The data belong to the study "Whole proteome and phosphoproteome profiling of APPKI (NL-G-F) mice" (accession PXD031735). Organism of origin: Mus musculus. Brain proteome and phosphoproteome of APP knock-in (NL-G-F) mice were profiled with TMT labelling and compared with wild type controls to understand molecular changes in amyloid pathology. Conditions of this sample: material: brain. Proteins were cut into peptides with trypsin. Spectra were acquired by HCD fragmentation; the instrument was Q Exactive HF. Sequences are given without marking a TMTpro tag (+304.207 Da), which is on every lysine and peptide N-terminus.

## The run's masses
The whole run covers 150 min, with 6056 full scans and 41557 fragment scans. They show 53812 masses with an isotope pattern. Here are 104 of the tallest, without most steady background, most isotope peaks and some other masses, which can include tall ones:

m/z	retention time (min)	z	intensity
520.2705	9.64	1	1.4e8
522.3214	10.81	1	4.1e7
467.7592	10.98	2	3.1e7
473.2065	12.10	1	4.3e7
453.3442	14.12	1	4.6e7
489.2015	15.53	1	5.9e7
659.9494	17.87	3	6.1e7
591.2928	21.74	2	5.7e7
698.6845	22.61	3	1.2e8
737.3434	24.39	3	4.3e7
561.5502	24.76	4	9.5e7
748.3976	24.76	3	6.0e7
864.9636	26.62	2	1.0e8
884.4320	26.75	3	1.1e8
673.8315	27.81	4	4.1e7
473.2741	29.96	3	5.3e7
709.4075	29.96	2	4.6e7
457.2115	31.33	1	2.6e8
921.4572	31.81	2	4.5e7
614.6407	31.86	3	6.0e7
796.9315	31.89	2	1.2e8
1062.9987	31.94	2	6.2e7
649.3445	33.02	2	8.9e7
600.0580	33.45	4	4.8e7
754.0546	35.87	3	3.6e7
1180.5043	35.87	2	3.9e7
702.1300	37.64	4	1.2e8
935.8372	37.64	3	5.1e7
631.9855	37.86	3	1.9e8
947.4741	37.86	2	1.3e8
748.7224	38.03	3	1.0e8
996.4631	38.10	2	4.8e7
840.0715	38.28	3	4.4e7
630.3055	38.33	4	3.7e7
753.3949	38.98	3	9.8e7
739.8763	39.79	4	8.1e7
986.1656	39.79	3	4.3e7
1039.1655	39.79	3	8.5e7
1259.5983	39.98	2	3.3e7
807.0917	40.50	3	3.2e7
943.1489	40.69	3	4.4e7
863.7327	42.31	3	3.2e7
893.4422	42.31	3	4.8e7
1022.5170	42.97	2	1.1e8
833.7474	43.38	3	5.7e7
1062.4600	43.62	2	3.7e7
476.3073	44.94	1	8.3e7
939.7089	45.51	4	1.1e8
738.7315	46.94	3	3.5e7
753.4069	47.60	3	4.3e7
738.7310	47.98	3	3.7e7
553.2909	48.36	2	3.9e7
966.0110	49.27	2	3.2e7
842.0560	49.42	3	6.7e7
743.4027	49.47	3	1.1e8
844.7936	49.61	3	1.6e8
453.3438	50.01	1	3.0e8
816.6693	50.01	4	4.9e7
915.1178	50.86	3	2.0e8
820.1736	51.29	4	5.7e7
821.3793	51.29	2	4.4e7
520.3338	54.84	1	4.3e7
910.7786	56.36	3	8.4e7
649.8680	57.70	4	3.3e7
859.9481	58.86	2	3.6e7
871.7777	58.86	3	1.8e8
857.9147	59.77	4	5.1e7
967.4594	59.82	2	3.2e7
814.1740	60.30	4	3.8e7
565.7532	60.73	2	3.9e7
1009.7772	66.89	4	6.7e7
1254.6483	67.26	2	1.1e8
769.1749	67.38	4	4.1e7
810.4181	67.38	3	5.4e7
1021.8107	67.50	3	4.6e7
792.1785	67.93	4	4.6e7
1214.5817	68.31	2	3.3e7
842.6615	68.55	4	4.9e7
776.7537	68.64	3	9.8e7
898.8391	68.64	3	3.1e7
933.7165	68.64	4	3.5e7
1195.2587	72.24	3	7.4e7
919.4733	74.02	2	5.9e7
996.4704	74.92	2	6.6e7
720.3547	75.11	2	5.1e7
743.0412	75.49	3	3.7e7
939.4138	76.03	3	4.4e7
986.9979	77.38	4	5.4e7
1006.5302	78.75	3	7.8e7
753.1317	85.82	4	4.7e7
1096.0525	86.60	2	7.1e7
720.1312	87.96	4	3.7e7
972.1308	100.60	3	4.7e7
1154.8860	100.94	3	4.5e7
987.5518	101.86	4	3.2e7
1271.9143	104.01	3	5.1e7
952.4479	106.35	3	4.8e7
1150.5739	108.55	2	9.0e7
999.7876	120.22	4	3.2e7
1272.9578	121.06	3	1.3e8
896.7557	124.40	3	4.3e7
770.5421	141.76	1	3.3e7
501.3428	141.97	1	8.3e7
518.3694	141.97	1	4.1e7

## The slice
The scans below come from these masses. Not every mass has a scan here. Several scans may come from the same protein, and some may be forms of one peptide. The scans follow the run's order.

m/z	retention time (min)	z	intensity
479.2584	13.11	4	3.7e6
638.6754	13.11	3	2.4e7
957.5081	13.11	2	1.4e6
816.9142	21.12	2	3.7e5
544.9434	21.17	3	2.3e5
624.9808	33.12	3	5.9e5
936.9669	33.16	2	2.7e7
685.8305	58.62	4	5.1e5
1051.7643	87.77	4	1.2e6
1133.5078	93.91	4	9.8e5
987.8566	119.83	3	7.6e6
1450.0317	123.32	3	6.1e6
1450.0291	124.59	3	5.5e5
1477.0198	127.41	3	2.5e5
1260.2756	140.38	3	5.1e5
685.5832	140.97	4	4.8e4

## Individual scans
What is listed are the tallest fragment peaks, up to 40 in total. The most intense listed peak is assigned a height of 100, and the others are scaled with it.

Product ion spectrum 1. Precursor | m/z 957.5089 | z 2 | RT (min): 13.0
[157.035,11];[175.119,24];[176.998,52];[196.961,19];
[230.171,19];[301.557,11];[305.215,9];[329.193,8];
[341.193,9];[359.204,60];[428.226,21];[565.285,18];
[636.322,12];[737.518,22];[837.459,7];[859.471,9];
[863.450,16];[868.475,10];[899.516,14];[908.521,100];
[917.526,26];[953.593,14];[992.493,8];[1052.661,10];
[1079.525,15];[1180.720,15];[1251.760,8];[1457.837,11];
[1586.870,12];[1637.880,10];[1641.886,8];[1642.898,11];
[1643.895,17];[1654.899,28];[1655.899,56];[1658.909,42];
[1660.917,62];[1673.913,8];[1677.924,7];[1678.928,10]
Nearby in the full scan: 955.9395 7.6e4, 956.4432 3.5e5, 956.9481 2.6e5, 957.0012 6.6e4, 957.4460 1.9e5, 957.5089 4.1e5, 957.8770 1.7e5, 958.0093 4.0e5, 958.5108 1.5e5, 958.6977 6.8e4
Ranked matches:
1. KSEVQAHS[Phospho]PSR, probability 99%
Identified fragments: 175.119 (y1), 305.215 (whole tag), 341.193 (y3-H2O), 359.204 (y3), 428.226 (y4-H3PO4), 565.285 (y5-H3PO4), 636.322 (y6-H3PO4), 737.518 (b1), 863.450 (y8-H3PO4), 908.521 (prec-H3PO4++), 953.593 (b3), 992.493 (y9-H3PO4), 1052.661 (b4), 1079.525 (y10-H3PO4), 1180.720 (b5), 1251.760 (b6), 1457.837 (b8-H3PO4)

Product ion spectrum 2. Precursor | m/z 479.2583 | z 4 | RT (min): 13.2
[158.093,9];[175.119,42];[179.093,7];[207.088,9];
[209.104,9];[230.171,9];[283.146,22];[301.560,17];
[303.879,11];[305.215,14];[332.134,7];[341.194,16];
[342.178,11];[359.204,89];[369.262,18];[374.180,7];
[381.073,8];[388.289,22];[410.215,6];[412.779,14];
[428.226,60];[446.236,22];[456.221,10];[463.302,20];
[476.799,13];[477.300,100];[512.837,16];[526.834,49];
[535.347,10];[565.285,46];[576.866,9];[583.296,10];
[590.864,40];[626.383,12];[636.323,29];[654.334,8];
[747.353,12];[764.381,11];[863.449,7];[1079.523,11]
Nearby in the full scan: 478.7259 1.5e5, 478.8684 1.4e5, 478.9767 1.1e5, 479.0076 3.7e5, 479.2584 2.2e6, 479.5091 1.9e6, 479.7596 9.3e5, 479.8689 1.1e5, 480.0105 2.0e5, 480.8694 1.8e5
Ranked matches:
1. KSEVQAHS[Phospho]PSR, probability 99%
Identified fragments: 158.093 (y1-NH3), 175.119 (y1), 209.104 (int. AH), 283.146 (y5-H3PO4++), 305.215 (whole tag), 332.134 (y5++), 341.194 (y3-H2O), 342.178 (y3-NH3), 359.204 (y3), 369.262 (b1++), 412.779 (b2++), 428.226 (y4-H3PO4), 477.300 (b3++), 526.834 (b4++), 565.285 (y5-H3PO4), 590.864 (b5++), 626.383 (b6++), 636.323 (y6-H3PO4), 764.381 (y7-H3PO4), 863.449 (y8-H3PO4), 1079.523 (y10-H3PO4)

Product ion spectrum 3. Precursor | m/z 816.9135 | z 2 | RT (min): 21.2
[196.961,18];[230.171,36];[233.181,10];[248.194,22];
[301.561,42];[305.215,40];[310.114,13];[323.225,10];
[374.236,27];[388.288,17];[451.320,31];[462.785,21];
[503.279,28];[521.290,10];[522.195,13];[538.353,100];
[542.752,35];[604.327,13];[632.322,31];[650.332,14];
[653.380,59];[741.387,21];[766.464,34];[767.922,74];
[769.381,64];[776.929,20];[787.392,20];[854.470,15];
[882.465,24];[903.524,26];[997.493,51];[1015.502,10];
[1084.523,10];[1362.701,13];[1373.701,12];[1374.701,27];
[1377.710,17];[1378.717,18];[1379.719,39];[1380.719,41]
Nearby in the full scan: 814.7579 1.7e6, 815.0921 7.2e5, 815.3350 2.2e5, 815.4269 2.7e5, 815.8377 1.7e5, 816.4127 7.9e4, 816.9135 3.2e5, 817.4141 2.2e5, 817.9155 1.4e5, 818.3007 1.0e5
Ranked matches:
1. S[Phospho]EEHIDSK, probability 99%
Identified fragments: 305.215 (whole tag), 451.320 (y1), 503.279 (b2-H3PO4), 538.353 (y2), 632.322 (b3-H3PO4), 653.380 (y3), 766.464 (y4), 767.922 (prec-H3PO4++), 769.381 (b4-H3PO4), 882.465 (b5-H3PO4), 903.524 (y5), 997.493 (b6-H3PO4), 1084.523 (b7-H3PO4)

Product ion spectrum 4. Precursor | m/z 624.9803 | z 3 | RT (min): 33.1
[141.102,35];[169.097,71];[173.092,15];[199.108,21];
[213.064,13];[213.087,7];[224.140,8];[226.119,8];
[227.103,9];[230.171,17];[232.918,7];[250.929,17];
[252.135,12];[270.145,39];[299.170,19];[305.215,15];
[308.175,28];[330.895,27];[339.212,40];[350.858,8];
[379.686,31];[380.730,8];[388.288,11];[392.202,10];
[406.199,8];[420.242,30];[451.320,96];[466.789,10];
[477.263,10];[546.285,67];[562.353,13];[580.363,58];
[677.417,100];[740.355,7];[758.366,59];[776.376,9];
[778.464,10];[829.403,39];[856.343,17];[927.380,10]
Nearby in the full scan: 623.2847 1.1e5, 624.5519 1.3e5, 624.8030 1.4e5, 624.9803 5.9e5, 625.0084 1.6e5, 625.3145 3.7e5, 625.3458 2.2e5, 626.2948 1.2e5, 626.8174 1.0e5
Ranked matches:
1. DGS[Phospho]PDAPATPEK, probability 99%
Identified fragments: 141.102 (int. AP-CO), 169.097 (int. AP), 173.092 (int. AT), 199.108 (int. TP), 213.087 (int. PD), 227.103 (int. PE), 252.135 (int. PAT-H2O), 270.145 (int. PAT), 305.215 (whole tag), 339.212 (y3++), 380.730 (y4-H2O++), 420.242 (b1), 451.320 (y1), 477.263 (b2), 546.285 (b3-H3PO4), 562.353 (y2-H2O), 580.363 (y2), 677.417 (y3), 758.366 (b5-H3PO4), 778.464 (y4), 829.403 (b6-H3PO4), 856.343 (b5), 927.380 (b6)

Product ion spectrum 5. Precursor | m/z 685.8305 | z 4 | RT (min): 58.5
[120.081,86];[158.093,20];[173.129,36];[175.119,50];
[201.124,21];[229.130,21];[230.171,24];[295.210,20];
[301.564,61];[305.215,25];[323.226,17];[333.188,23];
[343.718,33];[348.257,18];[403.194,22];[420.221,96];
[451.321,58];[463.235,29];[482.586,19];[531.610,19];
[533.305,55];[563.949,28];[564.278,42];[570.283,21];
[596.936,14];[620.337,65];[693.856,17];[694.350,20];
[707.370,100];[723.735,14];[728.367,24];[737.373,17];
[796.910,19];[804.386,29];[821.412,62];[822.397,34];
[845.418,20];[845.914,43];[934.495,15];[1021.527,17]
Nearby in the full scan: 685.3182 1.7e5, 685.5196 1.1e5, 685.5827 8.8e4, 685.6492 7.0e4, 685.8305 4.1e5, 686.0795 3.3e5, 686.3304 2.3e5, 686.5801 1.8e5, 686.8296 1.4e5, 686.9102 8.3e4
Ranked matches:
1. RGVS[Phospho]GDREENSFSLNSSISSAR as its M+1 isotope, probability 98%
Identified fragments: 120.081 (imm F), 158.093 (y1-NH3), 173.129 (int. SL-CO), 175.119 (y1), 201.124 (int. SL), 229.130 (y2-NH3), 305.215 (whole tag), 333.188 (y3), 343.718 (b4-H3PO4++), 403.194 (y4-NH3), 420.221 (y4), 533.305 (y5), 620.337 (y6), 693.856 (b10-H3PO4++), 707.370 (y7), 737.373 (b11-H3PO4++), 804.386 (y8-NH3), 821.412 (y8), 934.495 (y9), 1021.527 (y10)

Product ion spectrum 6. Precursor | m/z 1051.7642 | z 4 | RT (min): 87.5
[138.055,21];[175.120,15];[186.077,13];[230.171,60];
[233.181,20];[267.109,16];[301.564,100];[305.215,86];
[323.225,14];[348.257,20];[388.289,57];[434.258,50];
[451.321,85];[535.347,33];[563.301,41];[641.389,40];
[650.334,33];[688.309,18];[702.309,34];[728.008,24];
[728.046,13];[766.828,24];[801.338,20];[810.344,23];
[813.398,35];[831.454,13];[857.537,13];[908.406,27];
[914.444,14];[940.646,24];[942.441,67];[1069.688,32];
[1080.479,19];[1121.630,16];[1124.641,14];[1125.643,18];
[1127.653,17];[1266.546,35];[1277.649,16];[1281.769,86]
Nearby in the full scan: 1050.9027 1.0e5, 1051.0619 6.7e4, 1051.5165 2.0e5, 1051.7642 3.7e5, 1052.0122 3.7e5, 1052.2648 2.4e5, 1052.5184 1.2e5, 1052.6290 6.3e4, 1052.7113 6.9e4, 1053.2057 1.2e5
Ranked matches:
1. EESYESS[Phospho]GEHES[Phospho]LTMESLKPDEGKK as its M+1 isotope, probability 15%
2. EESYESS[Phospho]GEHESLTMES[Phospho]LKPDEGKK as its M+1 isotope, probability 10%
3. EESYESSGEHES[Phospho]LTMES[Phospho]LKPDEGKK as its M+1 isotope, probability 10%
4. EESYESS[Phospho]GEHESLT[Phospho]MESLKPDEGKK as its M+1 isotope, probability 10%
Same sequence; the site is what is uncertain.
Identified fragments (first sequence): 267.109 (int. EH), 305.215 (whole tag), 434.258 (b1), 451.321 (y1), 535.347 (y4++), 563.301 (b2), 641.389 (y6++), 650.334 (b3), 813.398 (b4), 831.454 (int. PDEGK), 857.537 (y7++), 914.444 (a5), 940.646 (y3), 942.441 (b5), 1069.688 (y4), 1281.769 (y6)

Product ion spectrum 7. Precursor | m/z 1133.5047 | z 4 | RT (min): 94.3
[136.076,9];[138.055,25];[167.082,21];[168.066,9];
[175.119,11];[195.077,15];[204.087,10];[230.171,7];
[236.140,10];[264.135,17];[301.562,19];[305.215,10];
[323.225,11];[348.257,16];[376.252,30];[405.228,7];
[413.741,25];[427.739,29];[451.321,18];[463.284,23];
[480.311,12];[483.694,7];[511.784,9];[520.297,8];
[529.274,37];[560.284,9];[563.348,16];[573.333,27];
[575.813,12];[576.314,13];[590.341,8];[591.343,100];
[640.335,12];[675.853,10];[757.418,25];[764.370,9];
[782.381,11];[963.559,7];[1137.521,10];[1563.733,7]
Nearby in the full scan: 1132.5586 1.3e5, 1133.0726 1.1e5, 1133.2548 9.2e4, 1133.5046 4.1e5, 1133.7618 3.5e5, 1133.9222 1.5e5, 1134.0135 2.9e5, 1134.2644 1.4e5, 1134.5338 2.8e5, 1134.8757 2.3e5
Ranked matches:
1. ASQPS[Phospho]PPAQEAGYSTLAQSYTPDHPSELPEEPSS[Phospho]PQER as its M+1 isotope, probability 45%
2. ASQPS[Phospho]PPAQEAGYSTLAQSYTPDHPSELPEEPS[Phospho]SPQER as its M+1 isotope, probability 10%
Same sequence; the site is what is uncertain.
Identified fragments (first sequence): 136.076 (imm Y), 175.119 (y1), 305.215 (whole tag), 348.257 (a1), 376.252 (b1), 463.284 (b2), 529.274 (y4), 563.348 (a3), 573.333 (b3-H2O), 591.343 (b3), 757.418 (b5-H3PO4), 782.381 (y7-H3PO4), 1137.521 (y10-H3PO4), 1563.733 (y14-H3PO4)

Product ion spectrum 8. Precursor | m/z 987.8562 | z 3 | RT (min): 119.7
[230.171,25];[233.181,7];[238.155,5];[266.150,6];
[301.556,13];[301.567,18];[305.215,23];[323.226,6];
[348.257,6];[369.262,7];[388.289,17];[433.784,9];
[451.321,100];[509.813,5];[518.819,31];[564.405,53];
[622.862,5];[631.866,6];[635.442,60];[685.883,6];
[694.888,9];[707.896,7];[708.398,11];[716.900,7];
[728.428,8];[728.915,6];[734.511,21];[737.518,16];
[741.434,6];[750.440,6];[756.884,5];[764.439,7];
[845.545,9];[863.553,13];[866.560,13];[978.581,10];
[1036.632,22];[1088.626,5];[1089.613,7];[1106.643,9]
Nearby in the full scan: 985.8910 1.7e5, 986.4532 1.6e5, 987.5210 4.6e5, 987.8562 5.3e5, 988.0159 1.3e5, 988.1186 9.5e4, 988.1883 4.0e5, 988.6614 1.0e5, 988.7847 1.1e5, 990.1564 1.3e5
Ranked matches:
1. KETS[Phospho]PETS[Phospho]LIQDEVALK as its M+1 isotope, probability 55%
2. KETS[Phospho]PET[Phospho]SLIQDEVALK as its M+1 isotope, probability 35%
Same sequence; the site is what is uncertain.
Identified fragments (first sequence): 305.215 (whole tag), 369.262 (b1++), 433.784 (b2++), 451.321 (y1), 518.819 (b4-H3PO4++), 564.405 (y2), 631.866 (b6-H3PO4++), 635.442 (y3), 734.511 (y4), 737.518 (b1), 845.545 (y5-H2O), 863.553 (y5), 866.560 (b2), 978.581 (y6), 1036.632 (b4-H3PO4), 1088.626 (y7-H2O), 1089.613 (y7-NH3), 1106.643 (y7)

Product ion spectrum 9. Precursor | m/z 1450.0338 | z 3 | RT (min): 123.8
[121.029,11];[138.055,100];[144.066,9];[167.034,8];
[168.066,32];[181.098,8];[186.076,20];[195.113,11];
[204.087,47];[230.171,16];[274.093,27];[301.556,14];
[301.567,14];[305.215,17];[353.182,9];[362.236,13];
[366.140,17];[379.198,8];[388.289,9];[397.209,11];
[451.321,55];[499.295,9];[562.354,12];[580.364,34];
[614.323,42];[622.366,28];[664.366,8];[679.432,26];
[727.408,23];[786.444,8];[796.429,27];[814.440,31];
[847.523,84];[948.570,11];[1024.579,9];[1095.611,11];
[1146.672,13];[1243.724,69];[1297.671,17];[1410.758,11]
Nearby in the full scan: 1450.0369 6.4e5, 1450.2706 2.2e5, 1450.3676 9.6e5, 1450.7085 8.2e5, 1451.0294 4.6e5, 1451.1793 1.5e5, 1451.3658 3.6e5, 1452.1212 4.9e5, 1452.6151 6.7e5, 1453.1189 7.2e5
Ranked matches:
1. GHDLSPLASDILTNTS[Phospho]GSM[Oxidation]DEGDDYLPPTTPAVEK, probability 25%
2. GHDLSPLASDILTNTSGS[Phospho]M[Oxidation]DEGDDYLPPTTPAVEK, probability 25%
3. GHDLSPLASDILT[Phospho]NTSGSM[Oxidation]DEGDDYLPPTTPAVEK, probability 20%
4. GHDLSPLASDILTNT[Phospho]SGSM[Oxidation]DEGDDYLPPTTPAVEK, probability 15%
Same sequence; the site is what is uncertain.
Identified fragments (first sequence): 195.113 (int. PP), 305.215 (whole tag), 362.236 (b1), 397.209 (int. PPTT), 451.321 (y1), 499.295 (b2), 562.354 (y2-H2O), 580.364 (y2), 614.323 (b3), 622.366 (y9++), 679.432 (y3), 727.408 (b4), 786.444 (a5), 796.429 (b5-H2O), 814.440 (b5), 847.523 (y5), 948.570 (y6), 1024.579 (b7), 1095.611 (b8), 1146.672 (y8), 1243.724 (y9), 1297.671 (b10), 1410.758 (b11)

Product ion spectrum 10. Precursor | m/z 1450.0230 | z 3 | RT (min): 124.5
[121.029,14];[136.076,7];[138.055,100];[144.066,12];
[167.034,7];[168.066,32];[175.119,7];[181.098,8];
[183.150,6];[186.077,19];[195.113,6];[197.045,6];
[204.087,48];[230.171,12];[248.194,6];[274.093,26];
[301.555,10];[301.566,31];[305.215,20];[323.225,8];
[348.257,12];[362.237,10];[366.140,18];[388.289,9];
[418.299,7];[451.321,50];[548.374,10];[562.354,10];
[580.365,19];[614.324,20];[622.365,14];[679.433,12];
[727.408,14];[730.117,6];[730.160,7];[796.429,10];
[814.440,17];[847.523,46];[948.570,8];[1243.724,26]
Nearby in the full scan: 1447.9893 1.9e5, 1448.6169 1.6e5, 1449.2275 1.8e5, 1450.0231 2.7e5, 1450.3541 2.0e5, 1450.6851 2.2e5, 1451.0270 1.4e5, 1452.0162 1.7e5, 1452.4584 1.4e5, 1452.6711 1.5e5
Ranked matches:
1. GHDLSPLASDILTNTS[Phospho]GSM[Oxidation]DEGDDYLPPTTPAVEK, probability 20%
2. GHDLSPLASDILTNTSGS[Phospho]M[Oxidation]DEGDDYLPPTTPAVEK, probability 20%
3. GHDLSPLAS[Phospho]DILTNTSGSM[Oxidation]DEGDDYLPPTTPAVEK, probability 20%
4. GHDLSPLASDILT[Phospho]NTSGSM[Oxidation]DEGDDYLPPTTPAVEK, probability 10%
Same sequence; the site is what is uncertain.
Identified fragments (first sequence): 136.076 (imm Y), 305.215 (whole tag), 362.237 (b1), 451.321 (y1), 562.354 (y2-H2O), 580.365 (y2), 614.324 (b3), 622.365 (y9++), 679.433 (y3), 727.408 (b4), 796.429 (b5-H2O), 814.440 (b5), 847.523 (y5), 948.570 (y6), 1243.724 (y9)

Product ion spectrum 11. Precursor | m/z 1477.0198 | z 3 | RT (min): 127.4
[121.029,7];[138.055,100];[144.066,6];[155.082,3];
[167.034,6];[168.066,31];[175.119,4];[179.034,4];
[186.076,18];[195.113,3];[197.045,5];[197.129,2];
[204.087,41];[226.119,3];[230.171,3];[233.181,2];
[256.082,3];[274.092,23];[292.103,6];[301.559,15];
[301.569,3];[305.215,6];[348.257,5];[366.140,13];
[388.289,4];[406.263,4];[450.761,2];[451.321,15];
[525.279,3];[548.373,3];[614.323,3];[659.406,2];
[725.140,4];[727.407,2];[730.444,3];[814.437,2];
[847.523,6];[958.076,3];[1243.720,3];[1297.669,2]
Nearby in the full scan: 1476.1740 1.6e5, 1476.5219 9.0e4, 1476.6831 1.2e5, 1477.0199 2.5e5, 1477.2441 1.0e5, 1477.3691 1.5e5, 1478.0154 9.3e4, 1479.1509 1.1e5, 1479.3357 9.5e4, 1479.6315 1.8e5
Ranked matches: unidentified

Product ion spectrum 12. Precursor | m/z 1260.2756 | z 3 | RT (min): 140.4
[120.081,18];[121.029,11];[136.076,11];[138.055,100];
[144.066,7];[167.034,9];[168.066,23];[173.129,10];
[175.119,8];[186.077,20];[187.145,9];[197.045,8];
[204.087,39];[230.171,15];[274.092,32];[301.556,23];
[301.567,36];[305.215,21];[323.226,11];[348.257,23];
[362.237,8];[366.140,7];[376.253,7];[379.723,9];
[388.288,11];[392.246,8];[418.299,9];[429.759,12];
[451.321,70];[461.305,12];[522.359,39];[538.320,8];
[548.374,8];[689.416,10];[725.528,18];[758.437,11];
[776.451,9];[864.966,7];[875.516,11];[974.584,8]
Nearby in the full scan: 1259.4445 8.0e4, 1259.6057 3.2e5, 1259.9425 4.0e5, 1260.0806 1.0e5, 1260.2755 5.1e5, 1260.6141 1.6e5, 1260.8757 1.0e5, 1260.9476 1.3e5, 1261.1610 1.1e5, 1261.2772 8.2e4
Ranked matches:
1. GVVESVVTIEDDFITVVQTTTDEGESGSHS[Phospho]VR as its M+2 isotope, probability 20%
2. GVVESVVTIEDDFITVVQTTTDEGESGS[Phospho]HSVR as its M+2 isotope, probability 20%
3. GVVESVVTIEDDFITVVQTTTDEGES[Phospho]GSHSVR as its M+2 isotope, probability 15%
Same sequence; the site is what is uncertain.
Identified fragments (first sequence): 120.081 (imm F), 175.119 (y1), 305.215 (whole tag), 362.237 (b1), 461.305 (b2), 689.416 (b4), 758.437 (b5-H2O), 776.451 (b5), 875.516 (b6), 974.584 (b7)

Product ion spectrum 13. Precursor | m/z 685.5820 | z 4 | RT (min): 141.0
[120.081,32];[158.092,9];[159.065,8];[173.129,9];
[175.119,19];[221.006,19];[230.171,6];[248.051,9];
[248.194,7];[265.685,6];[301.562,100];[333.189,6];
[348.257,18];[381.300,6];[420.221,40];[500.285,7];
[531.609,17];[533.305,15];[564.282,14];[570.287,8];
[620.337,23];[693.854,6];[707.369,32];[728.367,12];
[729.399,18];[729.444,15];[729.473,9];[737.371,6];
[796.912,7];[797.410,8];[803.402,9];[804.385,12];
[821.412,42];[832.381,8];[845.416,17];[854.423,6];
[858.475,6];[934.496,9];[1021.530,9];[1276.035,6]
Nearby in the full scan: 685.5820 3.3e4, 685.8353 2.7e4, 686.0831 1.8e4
Ranked matches:
1. RGVS[Phospho]GDREENSFSLNSSISSAR, probability 95%
Identified fragments: 120.081 (imm F), 158.092 (y1-NH3), 175.119 (y1), 333.189 (y3), 420.221 (y4), 533.305 (y5), 620.337 (y6), 693.854 (b10-H3PO4++), 707.369 (y7), 737.371 (b11-H3PO4++), 803.402 (y8-H2O), 804.385 (y8-NH3), 821.412 (y8), 854.423 (b13-H3PO4++), 858.475 (b6-H3PO4), 934.496 (y9), 1021.530 (y10)

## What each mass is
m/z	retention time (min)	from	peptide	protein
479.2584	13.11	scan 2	KSEVQAHS[Phospho]PSR	Map2
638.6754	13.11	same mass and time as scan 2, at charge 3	KSEVQAHS[Phospho]PSR	Map2
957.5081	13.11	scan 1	KSEVQAHS[Phospho]PSR	Map2
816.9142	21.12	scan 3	S[Phospho]EEHIDSK	Map2
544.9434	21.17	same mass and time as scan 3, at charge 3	S[Phospho]EEHIDSK	Map2
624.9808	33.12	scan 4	DGS[Phospho]PDAPATPEK	Map2
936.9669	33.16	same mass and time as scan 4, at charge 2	DGS[Phospho]PDAPATPEK	Map2
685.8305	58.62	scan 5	RGVS[Phospho]GDREENSFSLNSSISSAR as its M+1 isotope	Map2
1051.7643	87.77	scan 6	EESYESS[Phospho]GEHES[Phospho]LTMESLKPDEGKK as its M+1 isotope (only a guess)	Map2, if the peptide is right
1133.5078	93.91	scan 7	ASQPS[Phospho]PPAQEAGYSTLAQSYTPDHPSELPEEPSS[Phospho]PQER as its M+1 isotope (only a guess)	Map2, if the peptide is right
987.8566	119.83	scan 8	KETS[Phospho]PETS[Phospho]LIQDEVALK as its M+1 isotope (site uncertain)	Map2
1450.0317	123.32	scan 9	GHDLSPLASDILTNTS[Phospho]GSM[Oxidation]DEGDDYLPPTTPAVEK (site uncertain)	Map2
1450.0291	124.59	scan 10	GHDLSPLASDILTNTS[Phospho]GSM[Oxidation]DEGDDYLPPTTPAVEK (only a guess)	Map2, if the peptide is right
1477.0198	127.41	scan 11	unknown	-
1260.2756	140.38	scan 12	GVVESVVTIEDDFITVVQTTTDEGESGSHS[Phospho]VR as its M+2 isotope (only a guess)	Map2, if the peptide is right
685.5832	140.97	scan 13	RGVS[Phospho]GDREENSFSLNSSISSAR	Map2

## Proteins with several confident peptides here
- Scans 1, 2, 3, 4, 5, 8, 9 and 13: 6 peptides of Microtubule-associated protein 2 (Map2, P20357). These scans cover residues 722-756, 969-976, 1158-1174, 1350-1361, 1478-1488 and 1557-1578 of its 1828 residues. Scans 6, 7, 10 and 12 may belong here too.